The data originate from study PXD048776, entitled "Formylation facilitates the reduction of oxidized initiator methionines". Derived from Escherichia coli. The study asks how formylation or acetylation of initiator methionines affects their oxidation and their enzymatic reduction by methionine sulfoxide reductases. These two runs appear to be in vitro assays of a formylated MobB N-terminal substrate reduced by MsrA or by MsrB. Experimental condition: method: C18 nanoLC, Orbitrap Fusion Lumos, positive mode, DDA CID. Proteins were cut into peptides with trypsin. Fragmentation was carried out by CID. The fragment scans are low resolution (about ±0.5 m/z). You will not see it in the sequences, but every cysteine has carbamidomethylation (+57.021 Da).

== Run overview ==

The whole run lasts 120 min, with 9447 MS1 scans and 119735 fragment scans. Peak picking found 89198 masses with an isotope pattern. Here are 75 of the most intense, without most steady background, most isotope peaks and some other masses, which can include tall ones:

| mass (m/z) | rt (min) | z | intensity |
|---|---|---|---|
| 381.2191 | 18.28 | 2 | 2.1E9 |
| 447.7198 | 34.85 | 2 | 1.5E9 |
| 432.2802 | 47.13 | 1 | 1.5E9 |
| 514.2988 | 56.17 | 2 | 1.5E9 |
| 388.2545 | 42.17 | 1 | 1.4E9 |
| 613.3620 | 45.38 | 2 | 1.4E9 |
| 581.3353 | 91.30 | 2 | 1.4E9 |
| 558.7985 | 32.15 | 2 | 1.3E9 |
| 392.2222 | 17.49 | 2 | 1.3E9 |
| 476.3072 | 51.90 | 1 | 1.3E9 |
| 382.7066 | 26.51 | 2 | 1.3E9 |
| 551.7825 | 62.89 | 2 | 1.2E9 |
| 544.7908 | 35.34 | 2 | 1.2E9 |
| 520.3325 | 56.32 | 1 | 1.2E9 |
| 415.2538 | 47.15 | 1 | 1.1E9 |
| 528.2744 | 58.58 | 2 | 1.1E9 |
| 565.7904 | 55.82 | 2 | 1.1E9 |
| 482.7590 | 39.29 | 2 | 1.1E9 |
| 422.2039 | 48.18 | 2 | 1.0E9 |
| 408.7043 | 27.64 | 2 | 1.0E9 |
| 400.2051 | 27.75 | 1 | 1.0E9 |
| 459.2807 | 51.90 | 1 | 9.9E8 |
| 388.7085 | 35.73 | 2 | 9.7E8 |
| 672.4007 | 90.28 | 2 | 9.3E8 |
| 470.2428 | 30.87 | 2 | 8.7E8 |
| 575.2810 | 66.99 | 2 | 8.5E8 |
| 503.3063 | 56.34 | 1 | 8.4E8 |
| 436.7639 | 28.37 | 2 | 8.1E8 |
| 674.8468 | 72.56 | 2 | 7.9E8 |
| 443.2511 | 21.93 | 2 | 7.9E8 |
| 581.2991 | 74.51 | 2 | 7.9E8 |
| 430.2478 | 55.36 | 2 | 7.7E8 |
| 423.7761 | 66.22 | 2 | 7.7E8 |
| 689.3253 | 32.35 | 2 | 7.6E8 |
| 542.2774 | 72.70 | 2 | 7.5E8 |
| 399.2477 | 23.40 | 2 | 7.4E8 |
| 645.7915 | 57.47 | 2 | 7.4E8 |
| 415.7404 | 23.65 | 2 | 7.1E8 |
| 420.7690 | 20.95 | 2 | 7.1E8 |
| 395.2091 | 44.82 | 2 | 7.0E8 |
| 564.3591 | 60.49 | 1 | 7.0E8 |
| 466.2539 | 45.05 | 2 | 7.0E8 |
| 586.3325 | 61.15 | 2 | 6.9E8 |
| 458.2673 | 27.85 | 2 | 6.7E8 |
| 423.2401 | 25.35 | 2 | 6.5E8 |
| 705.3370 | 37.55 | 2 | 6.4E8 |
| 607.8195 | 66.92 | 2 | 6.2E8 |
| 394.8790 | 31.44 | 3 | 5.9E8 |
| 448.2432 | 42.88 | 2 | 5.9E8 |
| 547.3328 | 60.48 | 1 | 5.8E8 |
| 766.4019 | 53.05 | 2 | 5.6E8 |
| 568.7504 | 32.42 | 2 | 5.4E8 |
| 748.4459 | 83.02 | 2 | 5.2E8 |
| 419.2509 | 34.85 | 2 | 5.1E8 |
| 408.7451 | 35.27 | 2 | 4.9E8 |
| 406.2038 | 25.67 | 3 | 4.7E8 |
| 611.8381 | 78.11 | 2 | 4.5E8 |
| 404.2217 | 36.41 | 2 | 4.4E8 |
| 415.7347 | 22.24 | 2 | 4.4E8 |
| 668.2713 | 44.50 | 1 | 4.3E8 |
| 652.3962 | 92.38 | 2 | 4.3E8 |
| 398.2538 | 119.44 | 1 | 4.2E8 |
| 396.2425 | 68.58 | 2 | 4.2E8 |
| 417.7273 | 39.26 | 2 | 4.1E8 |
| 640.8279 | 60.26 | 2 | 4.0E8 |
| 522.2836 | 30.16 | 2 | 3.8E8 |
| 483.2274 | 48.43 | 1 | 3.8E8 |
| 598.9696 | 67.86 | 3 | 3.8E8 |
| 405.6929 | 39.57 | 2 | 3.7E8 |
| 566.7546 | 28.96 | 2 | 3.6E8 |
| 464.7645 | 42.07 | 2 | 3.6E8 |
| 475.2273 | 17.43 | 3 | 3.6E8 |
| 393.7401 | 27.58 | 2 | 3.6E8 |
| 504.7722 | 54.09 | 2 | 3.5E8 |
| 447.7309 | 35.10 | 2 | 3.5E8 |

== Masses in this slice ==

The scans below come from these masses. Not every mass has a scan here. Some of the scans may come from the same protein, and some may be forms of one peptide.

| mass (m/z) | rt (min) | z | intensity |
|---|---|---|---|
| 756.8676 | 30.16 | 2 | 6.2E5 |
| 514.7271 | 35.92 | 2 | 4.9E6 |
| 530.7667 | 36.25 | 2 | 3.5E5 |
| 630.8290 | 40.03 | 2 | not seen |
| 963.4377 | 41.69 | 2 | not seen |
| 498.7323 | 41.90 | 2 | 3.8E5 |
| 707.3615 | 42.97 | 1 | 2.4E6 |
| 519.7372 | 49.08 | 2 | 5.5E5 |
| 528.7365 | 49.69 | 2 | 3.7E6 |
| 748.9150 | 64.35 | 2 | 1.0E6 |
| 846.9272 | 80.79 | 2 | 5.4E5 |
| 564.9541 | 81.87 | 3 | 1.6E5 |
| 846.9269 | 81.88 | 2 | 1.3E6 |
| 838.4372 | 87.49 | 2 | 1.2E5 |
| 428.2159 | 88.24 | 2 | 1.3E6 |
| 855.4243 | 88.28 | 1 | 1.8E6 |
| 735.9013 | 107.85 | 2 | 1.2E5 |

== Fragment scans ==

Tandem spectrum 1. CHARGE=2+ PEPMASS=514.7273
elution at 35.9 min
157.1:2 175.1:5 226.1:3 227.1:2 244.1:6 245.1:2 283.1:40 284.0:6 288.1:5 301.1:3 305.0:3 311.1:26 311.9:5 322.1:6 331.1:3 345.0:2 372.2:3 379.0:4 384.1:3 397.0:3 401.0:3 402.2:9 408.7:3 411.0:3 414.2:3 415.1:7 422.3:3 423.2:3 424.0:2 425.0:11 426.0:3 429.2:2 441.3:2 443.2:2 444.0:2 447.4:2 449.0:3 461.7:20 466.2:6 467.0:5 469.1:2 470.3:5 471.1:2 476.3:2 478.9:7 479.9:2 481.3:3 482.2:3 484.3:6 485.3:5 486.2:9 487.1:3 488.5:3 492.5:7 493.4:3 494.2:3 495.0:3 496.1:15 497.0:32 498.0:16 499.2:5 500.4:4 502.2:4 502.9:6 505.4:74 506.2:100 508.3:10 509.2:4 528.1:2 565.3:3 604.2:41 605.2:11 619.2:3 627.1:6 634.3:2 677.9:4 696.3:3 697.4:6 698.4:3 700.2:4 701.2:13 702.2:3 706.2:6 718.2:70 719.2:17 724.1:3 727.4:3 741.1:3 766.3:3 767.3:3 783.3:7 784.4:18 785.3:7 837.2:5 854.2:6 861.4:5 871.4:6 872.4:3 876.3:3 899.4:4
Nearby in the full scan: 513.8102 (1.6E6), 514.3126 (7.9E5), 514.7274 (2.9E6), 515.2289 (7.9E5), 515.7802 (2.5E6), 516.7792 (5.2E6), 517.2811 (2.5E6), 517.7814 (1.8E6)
Labelled peaks: 175.1 (y1), 283.1 (a2), 288.1 (y2), 311.1 (b2), 384.1 (y3-H2O), 397.0 (a3), 402.2 (y3), 425.0 (b3), 426.0 (b3 M+1), 499.2 (y4-H2O), 505.4 (precursor-H2O^2+), 604.2 (y5), 605.2 (y5 M+1), 627.1 (b5), 701.2 (y6-NH3), 702.2 (y6-NH3 M+1), 718.2 (y6), 719.2 (y6 M+1), 741.1 (b6), 837.2 (b7-NH3), 854.2 (b7)
Candidate sequences:
#1 M(+31.99)FNSDNLR (80%)
#2 something else (20%)
Protein: 7alpha-hydroxysteroid dehydrogenase (hdhA, P0AET9), if the peptide is right

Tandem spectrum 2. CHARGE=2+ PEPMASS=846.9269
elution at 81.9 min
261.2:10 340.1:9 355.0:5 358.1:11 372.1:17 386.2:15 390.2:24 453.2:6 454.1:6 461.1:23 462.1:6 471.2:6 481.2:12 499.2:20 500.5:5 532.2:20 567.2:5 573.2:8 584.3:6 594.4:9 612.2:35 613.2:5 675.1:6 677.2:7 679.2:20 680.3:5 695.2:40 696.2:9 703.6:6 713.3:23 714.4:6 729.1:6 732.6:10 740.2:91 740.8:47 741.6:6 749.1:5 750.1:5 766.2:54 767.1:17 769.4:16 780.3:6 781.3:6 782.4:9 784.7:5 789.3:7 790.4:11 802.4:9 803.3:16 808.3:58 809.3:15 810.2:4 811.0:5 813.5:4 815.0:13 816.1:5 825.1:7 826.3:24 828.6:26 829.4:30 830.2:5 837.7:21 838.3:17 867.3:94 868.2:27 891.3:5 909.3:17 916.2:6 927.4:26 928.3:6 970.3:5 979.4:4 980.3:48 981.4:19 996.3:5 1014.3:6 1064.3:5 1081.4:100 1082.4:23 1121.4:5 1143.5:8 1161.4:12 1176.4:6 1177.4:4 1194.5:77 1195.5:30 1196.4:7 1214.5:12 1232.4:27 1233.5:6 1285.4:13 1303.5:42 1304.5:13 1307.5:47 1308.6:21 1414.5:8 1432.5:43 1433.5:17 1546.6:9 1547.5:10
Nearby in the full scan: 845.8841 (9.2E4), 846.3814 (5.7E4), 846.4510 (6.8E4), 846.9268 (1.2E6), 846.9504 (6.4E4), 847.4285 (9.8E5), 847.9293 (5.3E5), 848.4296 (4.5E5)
Labelled peaks: 261.2 (y2), 358.1 (a5), 372.1 (y3-H2O), 386.2 (b5), 390.2 (y3), 461.1 (y4), 462.1 (y4 M+1), 471.2 (a6), 481.2 (b6-H2O), 499.2 (b6), 532.2 (y5), 584.3 (a7), 612.2 (b7), 613.2 (b7 M+1), 679.2 (y6), 680.3 (y6 M+1), 713.3 (b8), 714.4 (b8 M+1), 766.2 (y7), 767.1 (y7 M+1), 780.3 (y16-H2O^2+), 789.3 (y16^2+), 808.3 (b9-H2O), 826.3 (b9), 837.7 (precursor-H2O^2+), 867.3 (y8), 868.2 (y8 M+1), 909.3 (b10-H2O), 927.4 (b10), 928.3 (b10 M+1), 980.3 (y9), 981.4 (y9 M+1), 996.3 (b11-H2O), 1014.3 (b11), 1064.3 (y10-NH3), 1081.4 (y10), 1082.4 (y10 M+1), 1143.5 (b12-H2O), 1161.4 (b12), 1176.4 (y11-H2O), 1177.4 (y11-H2O M+1), 1194.5 (y11), 1195.5 (y11 M+1), 1214.5 (b13-H2O), 1232.4 (b13), 1233.5 (b13 M+1), 1285.4 (b14-H2O), 1303.5 (b14), 1304.5 (b14 M+1), 1307.5 (y12), 1308.6 (y12 M+1), 1414.5 (b15-H2O), 1432.5 (b15), 1433.5 (b15 M+1), 1546.6 (b16), 1547.5 (b16 M+1)
Candidate sequences:
#1 N(+0.98)GGGVILTITSM(+15.99)AAENK (99%)
Protein: 7alpha-hydroxysteroid dehydrogenase (hdhA, P0AET9)

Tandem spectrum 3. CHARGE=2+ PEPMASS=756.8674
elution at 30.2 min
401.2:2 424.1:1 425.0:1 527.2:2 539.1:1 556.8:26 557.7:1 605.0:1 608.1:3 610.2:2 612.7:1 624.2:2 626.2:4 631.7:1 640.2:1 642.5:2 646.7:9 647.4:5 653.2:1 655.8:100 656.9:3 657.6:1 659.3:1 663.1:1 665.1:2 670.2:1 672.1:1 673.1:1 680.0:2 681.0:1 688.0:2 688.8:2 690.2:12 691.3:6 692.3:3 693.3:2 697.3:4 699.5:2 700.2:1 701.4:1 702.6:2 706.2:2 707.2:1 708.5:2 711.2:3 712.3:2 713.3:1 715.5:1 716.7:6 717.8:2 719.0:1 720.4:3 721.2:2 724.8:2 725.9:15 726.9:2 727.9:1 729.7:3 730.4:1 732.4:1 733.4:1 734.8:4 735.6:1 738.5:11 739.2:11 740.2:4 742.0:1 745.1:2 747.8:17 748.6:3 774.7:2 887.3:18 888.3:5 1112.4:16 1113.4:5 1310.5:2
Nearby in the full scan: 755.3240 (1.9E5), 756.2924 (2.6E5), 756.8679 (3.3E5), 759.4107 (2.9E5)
Labelled peaks: 401.2 (b4), 556.8 (y10^2+), 608.1 (b6-H2O), 626.2 (b6), 655.8 (y12^2+), 697.3 (y13-H2O^2+), 747.8 (precursor-H2O^2+), 887.3 (y8), 888.3 (y8 M+1), 1112.4 (y10), 1113.4 (y10 M+1)
Candidate sequences:
#1 TTPTPQPGSDEINR (75%)
#2 something else (25%)
Protein: Uncharacterized protein YidR (yidR, P31455), if the peptide is right

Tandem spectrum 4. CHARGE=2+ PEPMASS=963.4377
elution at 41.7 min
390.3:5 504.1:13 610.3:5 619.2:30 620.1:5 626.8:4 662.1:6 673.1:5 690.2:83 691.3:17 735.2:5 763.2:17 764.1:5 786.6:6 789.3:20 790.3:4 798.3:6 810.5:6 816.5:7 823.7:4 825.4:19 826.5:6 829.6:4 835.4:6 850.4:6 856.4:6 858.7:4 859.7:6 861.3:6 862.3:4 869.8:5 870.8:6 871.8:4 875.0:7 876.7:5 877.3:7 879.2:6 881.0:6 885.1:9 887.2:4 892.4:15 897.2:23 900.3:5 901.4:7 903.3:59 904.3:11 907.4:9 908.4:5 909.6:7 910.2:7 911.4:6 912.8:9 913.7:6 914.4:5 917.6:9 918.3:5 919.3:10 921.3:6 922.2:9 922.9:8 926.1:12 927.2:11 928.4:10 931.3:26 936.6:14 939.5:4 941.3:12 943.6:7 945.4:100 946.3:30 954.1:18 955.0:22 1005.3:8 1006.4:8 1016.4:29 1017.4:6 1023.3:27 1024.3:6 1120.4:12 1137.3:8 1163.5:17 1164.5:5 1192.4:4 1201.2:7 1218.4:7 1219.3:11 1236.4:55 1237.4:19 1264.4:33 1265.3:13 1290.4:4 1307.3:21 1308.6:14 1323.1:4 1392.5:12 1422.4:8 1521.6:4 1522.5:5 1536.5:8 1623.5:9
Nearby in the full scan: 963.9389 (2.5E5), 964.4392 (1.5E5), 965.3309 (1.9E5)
Labelled peaks: 504.1 (y5), 619.2 (y6), 620.1 (y6 M+1), 662.1 (b5), 673.1 (y7-NH3), 690.2 (y7), 691.3 (y7 M+1), 735.2 (a6), 763.2 (b6), 764.1 (b6 M+1), 789.3 (y8), 790.3 (y8 M+1), 825.4 (y15^2+), 892.4 (b7-H2O), 903.3 (y9), 904.3 (y9 M+1), 910.2 (b7), 1005.3 (b8-H2O), 1016.4 (y10), 1017.4 (y10 M+1), 1023.3 (b8), 1024.3 (b8 M+1), 1120.4 (b9-NH3), 1137.3 (b9), 1163.5 (y11), 1164.5 (y11 M+1), 1218.4 (b10-H2O), 1236.4 (b10), 1237.4 (b10 M+1), 1264.4 (y12), 1265.3 (y12 M+1), 1290.4 (b11-NH3), 1307.3 (b11), 1392.5 (y13), 1422.4 (b12), 1521.6 (y14), 1536.5 (b13), 1623.5 (b14)
Candidate sequences:
#1 M(+31.99)IQEQTM(+15.99)LNVADNSGAR (80%)
#2 something else (20%)
Protein: Large ribosomal subunit protein uL14 (rplN, P0ADY5), if the peptide is right

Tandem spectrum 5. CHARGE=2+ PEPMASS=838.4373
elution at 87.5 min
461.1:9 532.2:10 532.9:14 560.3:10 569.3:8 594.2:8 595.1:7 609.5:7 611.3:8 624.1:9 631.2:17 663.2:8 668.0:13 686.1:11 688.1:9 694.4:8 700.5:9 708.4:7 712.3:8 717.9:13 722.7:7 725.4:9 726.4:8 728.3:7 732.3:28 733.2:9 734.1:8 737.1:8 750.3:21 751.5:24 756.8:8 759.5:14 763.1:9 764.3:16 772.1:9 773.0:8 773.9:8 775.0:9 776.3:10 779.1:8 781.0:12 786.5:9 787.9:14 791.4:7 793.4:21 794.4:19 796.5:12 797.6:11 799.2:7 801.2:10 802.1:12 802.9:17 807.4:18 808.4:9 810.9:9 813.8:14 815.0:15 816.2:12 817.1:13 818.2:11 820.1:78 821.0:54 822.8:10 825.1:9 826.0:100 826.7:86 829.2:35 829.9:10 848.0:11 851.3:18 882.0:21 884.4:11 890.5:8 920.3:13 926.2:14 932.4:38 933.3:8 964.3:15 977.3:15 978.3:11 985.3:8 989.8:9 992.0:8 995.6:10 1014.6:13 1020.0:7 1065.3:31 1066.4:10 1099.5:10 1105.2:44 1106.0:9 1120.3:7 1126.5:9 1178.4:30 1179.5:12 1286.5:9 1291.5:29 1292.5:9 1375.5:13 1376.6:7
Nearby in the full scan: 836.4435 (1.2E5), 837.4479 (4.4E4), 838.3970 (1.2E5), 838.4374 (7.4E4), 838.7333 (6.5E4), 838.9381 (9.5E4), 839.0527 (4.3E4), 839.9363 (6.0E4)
Relative to scan 2, the neutral mass is about 16.98 Da lighter. Recurring here: scan 2's y4 and y5. Moved by the same mass: scan 2's b14 to 1286.5.
Labelled peaks: 461.1 (y4), 532.2 (y5), 594.2 (b7-NH3), 611.3 (b7), 663.2 (y6), 694.4 (b8-H2O), 712.3 (b8), 750.3 (y7), 807.4 (b9-H2O), 808.4 (b9-H2O M+1), 829.2 (precursor-H2O^2+), 851.3 (y8), 964.3 (y9), 1065.3 (y10), 1066.4 (y10 M+1), 1178.4 (y11), 1179.5 (y11 M+1), 1286.5 (b14), 1291.5 (y12), 1292.5 (y12 M+1)
Candidate sequences:
#1 NGGGVILTITSMAAENK (99%)
Protein: 7alpha-hydroxysteroid dehydrogenase (hdhA, P0AET9)

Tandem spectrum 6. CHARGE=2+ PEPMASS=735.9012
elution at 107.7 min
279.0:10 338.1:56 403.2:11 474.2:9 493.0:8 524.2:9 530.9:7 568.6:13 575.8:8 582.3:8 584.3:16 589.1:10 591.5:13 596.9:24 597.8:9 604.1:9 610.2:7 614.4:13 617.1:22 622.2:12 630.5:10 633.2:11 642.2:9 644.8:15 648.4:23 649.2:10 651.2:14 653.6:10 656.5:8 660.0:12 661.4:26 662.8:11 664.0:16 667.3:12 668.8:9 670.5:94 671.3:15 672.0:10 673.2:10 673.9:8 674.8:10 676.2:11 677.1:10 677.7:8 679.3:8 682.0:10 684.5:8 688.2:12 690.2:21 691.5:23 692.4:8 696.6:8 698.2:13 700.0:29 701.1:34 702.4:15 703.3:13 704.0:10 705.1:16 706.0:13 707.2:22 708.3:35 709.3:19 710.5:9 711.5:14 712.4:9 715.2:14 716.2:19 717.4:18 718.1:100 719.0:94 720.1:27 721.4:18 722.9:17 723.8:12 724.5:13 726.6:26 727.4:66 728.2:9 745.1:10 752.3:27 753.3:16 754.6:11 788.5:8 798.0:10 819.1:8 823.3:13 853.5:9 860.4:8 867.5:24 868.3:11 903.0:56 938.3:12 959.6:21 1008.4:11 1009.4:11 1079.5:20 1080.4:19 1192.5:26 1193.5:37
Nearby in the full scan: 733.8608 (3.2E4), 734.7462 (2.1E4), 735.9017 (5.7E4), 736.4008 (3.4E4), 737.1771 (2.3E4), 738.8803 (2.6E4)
Labelled peaks: 279.0 (y2), 524.2 (b5), 622.2 (b6-NH3), 648.4 (y6), 649.2 (y6 M+1), 702.4 (y7-NH3), 752.3 (b7), 753.3 (b7 M+1), 823.3 (b8), 1008.4 (b10), 1079.5 (b11), 1192.5 (b12)
Candidate sequences:
#1 LGQPQDIANAALFL (70%)
#2 something else (30%)
Protein: 7alpha-hydroxysteroid dehydrogenase (hdhA, P0AET9), if the peptide is right

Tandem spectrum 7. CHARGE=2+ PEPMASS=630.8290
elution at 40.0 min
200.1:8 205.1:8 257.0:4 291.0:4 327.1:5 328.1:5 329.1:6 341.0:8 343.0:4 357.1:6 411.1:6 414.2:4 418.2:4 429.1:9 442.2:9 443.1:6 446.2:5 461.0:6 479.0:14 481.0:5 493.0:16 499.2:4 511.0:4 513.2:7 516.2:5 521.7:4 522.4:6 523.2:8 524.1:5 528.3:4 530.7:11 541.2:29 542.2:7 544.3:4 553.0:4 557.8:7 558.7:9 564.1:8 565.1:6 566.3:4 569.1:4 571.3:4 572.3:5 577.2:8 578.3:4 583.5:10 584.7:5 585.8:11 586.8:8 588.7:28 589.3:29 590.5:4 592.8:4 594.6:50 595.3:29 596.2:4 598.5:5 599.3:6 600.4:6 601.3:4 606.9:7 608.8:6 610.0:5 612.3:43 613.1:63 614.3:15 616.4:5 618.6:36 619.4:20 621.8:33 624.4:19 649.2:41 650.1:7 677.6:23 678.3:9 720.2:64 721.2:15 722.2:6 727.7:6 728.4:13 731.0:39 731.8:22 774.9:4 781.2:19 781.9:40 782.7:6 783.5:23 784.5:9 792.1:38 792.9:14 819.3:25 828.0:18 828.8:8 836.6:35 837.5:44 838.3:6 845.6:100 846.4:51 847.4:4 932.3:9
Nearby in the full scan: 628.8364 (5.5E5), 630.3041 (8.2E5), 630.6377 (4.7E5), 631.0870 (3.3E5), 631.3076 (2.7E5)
Labelled peaks: 329.1 (b3), 414.2 (a4), 442.2 (b4), 523.2 (b5-H2O), 530.7 (y9^2+), 541.2 (b5), 542.2 (b5 M+1), 595.3 (b6-NH3), 596.2 (b6-NH3 M+1), 612.3 (b6), 621.8 (precursor-H2O^2+), 649.2 (y5), 650.1 (y5 M+1), 720.2 (y6), 721.2 (y6 M+1), 819.3 (y7), 932.3 (y8)
Candidate sequences:
#1 LSQLVAPEM(+15.99)EK (98%)
Protein: 7alpha-hydroxysteroid dehydrogenase (hdhA, P0AET9)

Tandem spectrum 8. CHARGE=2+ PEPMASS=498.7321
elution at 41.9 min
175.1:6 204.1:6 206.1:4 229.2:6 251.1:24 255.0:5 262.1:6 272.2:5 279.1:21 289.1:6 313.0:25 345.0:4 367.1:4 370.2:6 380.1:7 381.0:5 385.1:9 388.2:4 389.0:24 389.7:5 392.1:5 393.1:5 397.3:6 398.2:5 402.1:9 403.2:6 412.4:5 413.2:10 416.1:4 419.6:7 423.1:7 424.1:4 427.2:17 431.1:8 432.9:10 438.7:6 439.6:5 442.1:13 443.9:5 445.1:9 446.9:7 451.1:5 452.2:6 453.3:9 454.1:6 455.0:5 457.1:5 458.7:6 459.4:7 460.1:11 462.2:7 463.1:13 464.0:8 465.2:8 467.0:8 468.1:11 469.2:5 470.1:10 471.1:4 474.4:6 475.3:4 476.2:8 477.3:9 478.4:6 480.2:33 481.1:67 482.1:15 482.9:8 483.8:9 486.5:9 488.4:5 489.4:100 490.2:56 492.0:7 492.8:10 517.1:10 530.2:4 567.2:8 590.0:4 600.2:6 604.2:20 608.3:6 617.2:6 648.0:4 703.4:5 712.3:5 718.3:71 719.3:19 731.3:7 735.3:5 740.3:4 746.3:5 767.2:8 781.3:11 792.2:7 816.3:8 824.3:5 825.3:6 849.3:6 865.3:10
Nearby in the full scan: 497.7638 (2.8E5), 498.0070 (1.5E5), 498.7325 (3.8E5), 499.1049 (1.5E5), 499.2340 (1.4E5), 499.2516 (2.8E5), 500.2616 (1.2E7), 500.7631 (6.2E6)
Labelled peaks: 175.1 (y1), 251.1 (a2), 279.1 (b2), 385.1 (y3-NH3), 393.1 (b3), 402.1 (y3), 462.2 (b4-H2O), 463.1 (b4-NH3), 480.2 (b4), 489.4 (precursor-H2O^2+), 517.1 (y4), 567.2 (a5), 604.2 (y5), 718.3 (y6), 719.3 (y6 M+1), 865.3 (y7)
Candidate sequences:
#1 MFNSDNLR (99%)
Protein: 7alpha-hydroxysteroid dehydrogenase (hdhA, P0AET9)

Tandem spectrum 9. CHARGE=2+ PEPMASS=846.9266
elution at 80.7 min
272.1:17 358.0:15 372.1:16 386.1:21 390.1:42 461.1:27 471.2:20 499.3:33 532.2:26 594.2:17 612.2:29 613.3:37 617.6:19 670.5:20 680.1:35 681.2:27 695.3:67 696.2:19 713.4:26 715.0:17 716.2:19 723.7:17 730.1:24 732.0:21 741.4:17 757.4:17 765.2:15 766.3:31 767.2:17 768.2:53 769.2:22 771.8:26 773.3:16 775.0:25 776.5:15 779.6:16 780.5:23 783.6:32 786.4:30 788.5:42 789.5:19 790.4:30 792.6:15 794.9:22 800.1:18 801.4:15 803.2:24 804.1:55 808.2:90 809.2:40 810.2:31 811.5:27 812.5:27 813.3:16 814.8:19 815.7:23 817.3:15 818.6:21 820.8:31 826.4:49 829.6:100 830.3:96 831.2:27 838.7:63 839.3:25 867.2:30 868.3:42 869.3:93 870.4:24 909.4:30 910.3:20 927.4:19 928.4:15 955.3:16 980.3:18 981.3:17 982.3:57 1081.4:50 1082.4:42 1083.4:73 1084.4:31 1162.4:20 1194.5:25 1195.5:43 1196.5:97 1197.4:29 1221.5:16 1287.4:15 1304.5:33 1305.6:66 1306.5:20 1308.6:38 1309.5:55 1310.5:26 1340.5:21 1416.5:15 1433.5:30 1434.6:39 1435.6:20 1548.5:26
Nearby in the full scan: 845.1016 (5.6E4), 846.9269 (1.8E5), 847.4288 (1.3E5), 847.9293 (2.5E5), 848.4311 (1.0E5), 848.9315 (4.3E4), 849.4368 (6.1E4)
The same precursor as scan 2. The peaks in common include that scan's y3, y4, y5, y7, y8, y9, y10 and y11.
Labelled peaks: 358.0 (a5), 372.1 (y3-H2O), 386.1 (b5), 390.1 (y3), 461.1 (y4), 471.2 (a6), 499.3 (b6), 532.2 (y5), 594.2 (b7-H2O), 612.2 (b7), 713.4 (b8), 766.3 (y7), 767.2 (y7 M+1), 826.4 (b9), 838.7 (precursor-NH3^2+), 867.2 (y8), 927.4 (b10), 980.3 (y9), 1081.4 (y10), 1082.4 (y10 M+1), 1194.5 (y11)
Candidate sequences:
#1 N(+0.98)GGGVILTITSM(+15.99)AAENK (98%)
Protein: 7alpha-hydroxysteroid dehydrogenase (hdhA, P0AET9)

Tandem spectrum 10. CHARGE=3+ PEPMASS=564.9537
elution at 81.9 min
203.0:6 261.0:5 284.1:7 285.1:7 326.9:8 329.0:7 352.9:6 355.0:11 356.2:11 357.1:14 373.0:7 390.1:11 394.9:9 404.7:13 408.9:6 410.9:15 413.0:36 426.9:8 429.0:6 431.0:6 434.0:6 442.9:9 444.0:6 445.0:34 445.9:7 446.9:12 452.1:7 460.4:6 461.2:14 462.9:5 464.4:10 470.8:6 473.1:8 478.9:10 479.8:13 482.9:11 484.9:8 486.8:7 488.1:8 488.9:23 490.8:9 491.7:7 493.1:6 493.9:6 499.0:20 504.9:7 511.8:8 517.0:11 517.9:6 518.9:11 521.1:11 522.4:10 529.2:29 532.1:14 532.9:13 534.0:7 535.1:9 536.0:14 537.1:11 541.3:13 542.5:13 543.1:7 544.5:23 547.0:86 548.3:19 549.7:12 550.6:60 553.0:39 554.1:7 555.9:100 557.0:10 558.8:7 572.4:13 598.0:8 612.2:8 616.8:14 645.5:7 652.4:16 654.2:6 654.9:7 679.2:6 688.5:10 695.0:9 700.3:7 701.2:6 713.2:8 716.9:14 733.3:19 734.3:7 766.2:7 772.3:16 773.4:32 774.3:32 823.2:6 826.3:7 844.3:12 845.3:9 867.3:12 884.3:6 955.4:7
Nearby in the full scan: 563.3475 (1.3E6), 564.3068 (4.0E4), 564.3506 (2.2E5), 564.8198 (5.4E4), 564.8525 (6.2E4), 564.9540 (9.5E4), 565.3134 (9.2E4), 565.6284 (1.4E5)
Same neutral mass as scan 2, at another charge and at about the same time. The peaks in common include scan 2's b9, y2, y3, y4, y5, y6, y7 and y8.
Labelled peaks: 261.0 (y2), 357.1 (b8^2+), 390.1 (y3), 434.0 (y8^2+), 461.2 (y4), 464.4 (b10^2+), 490.8 (y9^2+), 532.1 (y5), 541.3 (y10^2+), 612.2 (b7), 616.8 (b13^2+), 652.4 (b14^2+), 654.2 (y12^2+), 679.2 (y6), 713.2 (b8), 716.9 (b15^2+), 766.2 (y7), 826.3 (b9), 867.3 (y8)
Candidate sequences:
#1 N(+0.98)GGGVILTITSM(+15.99)AAENK (85%)
#2 something else (15%)
Protein: 7alpha-hydroxysteroid dehydrogenase (hdhA, P0AET9)

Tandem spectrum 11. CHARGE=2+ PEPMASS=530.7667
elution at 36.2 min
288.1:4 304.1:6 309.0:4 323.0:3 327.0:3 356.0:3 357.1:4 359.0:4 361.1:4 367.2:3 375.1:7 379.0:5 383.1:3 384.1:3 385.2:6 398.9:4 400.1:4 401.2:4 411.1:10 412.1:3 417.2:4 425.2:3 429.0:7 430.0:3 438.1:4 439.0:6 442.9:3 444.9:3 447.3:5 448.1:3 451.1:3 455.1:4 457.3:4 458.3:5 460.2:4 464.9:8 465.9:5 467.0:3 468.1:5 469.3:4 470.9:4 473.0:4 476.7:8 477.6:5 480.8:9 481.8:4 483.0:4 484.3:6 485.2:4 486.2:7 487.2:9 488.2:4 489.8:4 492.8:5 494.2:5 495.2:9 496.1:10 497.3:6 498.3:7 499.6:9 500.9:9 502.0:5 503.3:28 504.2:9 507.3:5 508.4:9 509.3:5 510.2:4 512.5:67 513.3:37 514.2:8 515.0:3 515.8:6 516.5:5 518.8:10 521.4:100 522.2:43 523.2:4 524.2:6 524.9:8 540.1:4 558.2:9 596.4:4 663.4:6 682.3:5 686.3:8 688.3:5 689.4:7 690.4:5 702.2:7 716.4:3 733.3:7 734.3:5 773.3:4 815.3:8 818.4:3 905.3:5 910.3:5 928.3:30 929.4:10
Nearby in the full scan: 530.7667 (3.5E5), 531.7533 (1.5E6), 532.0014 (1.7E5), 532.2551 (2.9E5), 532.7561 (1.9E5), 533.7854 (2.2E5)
Labelled peaks: 288.1 (b3), 357.1 (y3-H2O), 375.1 (y3), 384.1 (b5-H2O), 503.3 (y4), 504.2 (y4 M+1), 521.4 (precursor-H2O^2+), 540.1 (b7-H2O), 558.2 (b7), 686.3 (b8), 773.3 (y8), 815.3 (b9), 928.3 (b10), 929.4 (b10 M+1)
Candidate sequences:
#1 TVSGGGVQELN (98%)
Protein: 7alpha-hydroxysteroid dehydrogenase (hdhA, P0AET9)

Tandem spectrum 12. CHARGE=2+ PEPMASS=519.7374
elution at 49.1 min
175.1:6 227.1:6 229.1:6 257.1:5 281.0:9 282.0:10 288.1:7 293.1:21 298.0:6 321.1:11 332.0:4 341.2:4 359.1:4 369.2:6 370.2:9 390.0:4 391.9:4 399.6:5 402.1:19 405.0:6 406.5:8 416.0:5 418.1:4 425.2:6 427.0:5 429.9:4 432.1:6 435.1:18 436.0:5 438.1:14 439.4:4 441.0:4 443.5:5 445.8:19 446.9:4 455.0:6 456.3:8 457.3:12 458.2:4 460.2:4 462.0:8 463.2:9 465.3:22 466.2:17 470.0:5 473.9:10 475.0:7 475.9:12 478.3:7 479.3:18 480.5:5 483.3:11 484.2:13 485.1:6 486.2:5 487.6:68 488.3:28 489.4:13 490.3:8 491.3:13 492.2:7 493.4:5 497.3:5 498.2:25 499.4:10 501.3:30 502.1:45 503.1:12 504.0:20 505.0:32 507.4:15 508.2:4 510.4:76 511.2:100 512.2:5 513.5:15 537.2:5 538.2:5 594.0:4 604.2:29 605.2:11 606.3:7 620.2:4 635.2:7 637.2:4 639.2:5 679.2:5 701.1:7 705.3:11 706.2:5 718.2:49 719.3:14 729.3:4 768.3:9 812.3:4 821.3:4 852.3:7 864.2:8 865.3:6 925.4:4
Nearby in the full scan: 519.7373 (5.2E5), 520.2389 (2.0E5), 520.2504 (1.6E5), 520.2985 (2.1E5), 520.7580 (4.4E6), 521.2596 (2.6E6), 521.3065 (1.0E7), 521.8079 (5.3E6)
Relative to scan 8, the neutral mass is about 42.01 Da heavier. The peaks in common include scan 8's y1, y3, y5 and y6. Moved by the same mass: that scan's b2 to 321.1, b3 to 435.1.
Labelled peaks: 175.1 (y1), 288.1 (y2), 293.1 (a2), 321.1 (b2), 402.1 (y3), 418.1 (b3-NH3), 435.1 (b3), 436.0 (b3 M+1), 504.0 (b4-H2O), 505.0 (b4-NH3), 510.4 (precursor-H2O^2+), 604.2 (y5), 605.2 (y5 M+1), 620.2 (b5-NH3), 637.2 (b5), 718.2 (y6), 719.3 (y6 M+1), 864.2 (b7)
Candidate sequences:
#1 (+42.01)-MFNSDNLR (99%)
Protein: 7alpha-hydroxysteroid dehydrogenase (hdhA, P0AET9)

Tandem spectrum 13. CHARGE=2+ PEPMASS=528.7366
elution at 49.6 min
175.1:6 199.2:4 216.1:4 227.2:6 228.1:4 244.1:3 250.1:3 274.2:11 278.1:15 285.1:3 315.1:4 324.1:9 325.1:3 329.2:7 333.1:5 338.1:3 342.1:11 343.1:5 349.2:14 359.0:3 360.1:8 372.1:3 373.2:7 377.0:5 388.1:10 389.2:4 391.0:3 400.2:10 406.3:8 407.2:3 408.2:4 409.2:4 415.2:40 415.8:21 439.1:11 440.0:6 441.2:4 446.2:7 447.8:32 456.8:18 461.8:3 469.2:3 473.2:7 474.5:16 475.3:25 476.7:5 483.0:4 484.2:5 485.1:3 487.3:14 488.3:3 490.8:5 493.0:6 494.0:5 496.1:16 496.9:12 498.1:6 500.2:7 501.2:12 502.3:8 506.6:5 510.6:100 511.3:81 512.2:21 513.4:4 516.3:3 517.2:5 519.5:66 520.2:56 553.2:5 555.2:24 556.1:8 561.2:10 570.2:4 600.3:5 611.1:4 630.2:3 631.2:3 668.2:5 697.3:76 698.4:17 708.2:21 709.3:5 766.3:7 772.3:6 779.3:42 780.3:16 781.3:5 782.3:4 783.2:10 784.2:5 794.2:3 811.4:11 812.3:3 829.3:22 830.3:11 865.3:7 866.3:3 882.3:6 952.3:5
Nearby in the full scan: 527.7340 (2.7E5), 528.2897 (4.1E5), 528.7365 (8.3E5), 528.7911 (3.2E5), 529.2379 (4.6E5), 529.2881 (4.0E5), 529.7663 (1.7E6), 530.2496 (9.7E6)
Labelled peaks: 250.1 (a2), 278.1 (b2), 315.1 (y3-H2O), 333.1 (y3), 349.2 (b3), 446.2 (y4), 496.1 (b4), 519.5 (precursor-H2O^2+), 561.2 (y5), 611.1 (b5), 708.2 (y6), 709.3 (y6 M+1), 779.3 (y7), 780.3 (y7 M+1)
Candidate sequences:
#1 NM(+31.99)AFDLGEK (85%)
#2 something else (15%)
Protein: 7alpha-hydroxysteroid dehydrogenase (hdhA, P0AET9)

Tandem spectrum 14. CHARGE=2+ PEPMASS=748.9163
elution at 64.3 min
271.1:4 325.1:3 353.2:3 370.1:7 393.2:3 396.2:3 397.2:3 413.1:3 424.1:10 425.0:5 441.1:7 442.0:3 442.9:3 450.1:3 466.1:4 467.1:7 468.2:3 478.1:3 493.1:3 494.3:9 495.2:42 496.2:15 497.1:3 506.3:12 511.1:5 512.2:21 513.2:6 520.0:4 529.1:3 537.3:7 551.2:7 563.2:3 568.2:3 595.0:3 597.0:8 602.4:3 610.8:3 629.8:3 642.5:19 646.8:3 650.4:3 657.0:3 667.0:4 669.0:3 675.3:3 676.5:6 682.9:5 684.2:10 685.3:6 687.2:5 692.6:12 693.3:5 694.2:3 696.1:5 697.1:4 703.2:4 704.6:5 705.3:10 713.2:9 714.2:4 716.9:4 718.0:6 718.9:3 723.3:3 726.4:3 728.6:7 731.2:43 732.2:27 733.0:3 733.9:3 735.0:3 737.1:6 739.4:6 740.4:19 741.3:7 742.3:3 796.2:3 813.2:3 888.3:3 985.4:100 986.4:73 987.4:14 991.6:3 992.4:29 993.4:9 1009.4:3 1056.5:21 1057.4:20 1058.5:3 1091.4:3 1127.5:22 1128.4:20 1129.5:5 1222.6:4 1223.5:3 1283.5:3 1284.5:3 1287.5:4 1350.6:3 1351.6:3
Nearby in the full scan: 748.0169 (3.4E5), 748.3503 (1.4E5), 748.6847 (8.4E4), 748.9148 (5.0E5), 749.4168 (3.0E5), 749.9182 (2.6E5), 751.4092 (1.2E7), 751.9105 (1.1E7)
Labelled peaks: 271.1 (b3), 370.1 (b4), 413.1 (a5), 424.1 (b5-NH3), 441.1 (b5), 442.0 (b5 M+1), 494.3 (b6-H2O), 495.2 (b6-NH3), 496.2 (b6-NH3 M+1), 512.2 (b6), 513.2 (b6 M+1), 642.5 (y13^2+), 684.2 (y6), 723.3 (y7-H2O), 796.2 (b9-NH3), 813.2 (b9), 888.3 (y8), 985.4 (y9), 986.4 (y9 M+1), 992.4 (b11-NH3), 993.4 (b11-NH3 M+1), 1009.4 (b11), 1056.5 (y10), 1127.5 (y11), 1222.6 (b13), 1223.5 (b13 M+1), 1350.6 (b14)
Candidate sequences:
#1 NVGVAAPFGPVNVQK (99%)
Protein: Uncharacterized protein YidR (yidR, P31455)

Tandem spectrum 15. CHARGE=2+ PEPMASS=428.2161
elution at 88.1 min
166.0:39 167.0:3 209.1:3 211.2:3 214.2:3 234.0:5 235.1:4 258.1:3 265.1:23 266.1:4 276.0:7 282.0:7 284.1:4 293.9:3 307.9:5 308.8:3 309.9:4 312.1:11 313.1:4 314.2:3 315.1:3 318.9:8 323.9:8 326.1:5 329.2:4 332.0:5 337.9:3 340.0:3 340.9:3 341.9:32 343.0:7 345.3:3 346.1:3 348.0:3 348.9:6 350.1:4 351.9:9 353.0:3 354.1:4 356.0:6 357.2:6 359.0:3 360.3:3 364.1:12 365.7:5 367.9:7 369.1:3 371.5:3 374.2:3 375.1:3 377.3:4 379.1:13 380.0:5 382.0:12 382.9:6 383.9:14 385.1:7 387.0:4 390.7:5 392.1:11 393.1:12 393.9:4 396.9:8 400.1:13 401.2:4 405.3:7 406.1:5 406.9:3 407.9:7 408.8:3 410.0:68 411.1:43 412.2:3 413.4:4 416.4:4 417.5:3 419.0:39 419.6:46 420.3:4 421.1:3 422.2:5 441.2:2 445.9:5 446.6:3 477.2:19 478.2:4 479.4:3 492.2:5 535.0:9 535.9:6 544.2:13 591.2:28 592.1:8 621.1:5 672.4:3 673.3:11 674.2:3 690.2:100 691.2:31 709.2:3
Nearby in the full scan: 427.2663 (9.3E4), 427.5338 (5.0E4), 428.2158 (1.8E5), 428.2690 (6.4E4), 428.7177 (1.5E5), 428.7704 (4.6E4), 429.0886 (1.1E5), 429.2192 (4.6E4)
Labelled peaks: 166.0 (y1), 265.1 (y2), 346.1 (b3-H2O), 364.1 (b3), 379.1 (y3), 380.0 (y3 M+1), 419.0 (precursor-H2O^2+), 477.2 (b4), 478.2 (b4 M+1), 492.2 (y4), 591.2 (b5), 592.1 (b5 M+1), 673.3 (b6-NH3), 674.2 (b6-NH3 M+1), 690.2 (b6), 691.2 (b6 M+1)
Candidate sequences:
#1 AYELNVF (95%)
Protein: 7alpha-hydroxysteroid dehydrogenase (hdhA, P0AET9)

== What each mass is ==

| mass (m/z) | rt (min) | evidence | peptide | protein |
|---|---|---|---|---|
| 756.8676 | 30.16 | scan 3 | TTPTPQPGSDEINR (uncertain) | yidR, if the peptide is right |
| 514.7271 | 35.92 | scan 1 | M(+31.99)FNSDNLR (uncertain) | hdhA, if the peptide is right |
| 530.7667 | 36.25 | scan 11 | TVSGGGVQELN | hdhA |
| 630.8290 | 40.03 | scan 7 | LSQLVAPEM(+15.99)EK | hdhA |
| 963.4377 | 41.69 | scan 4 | M(+31.99)IQEQTM(+15.99)LNVADNSGAR (uncertain) | rplN, if the peptide is right |
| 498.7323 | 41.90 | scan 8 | MFNSDNLR | hdhA |
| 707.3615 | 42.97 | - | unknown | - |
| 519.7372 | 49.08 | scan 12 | (+42.01)-MFNSDNLR | hdhA |
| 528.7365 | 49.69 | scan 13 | NM(+31.99)AFDLGEK | hdhA |
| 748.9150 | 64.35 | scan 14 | NVGVAAPFGPVNVQK | yidR |
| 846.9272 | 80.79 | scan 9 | N(+0.98)GGGVILTITSM(+15.99)AAENK | hdhA |
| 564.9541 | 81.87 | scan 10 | N(+0.98)GGGVILTITSM(+15.99)AAENK | hdhA |
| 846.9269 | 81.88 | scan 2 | N(+0.98)GGGVILTITSM(+15.99)AAENK | hdhA |
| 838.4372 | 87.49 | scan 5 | NGGGVILTITSMAAENK | hdhA |
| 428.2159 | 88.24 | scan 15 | AYELNVF | hdhA |
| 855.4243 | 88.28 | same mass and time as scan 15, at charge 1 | AYELNVF | hdhA |
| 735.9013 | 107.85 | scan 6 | LGQPQDIANAALFL (uncertain) | hdhA, if the peptide is right |

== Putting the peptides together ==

- Scans 2, 5, 7, 8, 9, 10, 11, 12, 13 and 15: 6 peptides of 7alpha-hydroxysteroid dehydrogenase (hdhA, P0AET9). These scans cover residues 1-8, 114-120, 125-152, 172-180 and 245-255 of its 255 residues. Scans 1 and 6 may belong here too.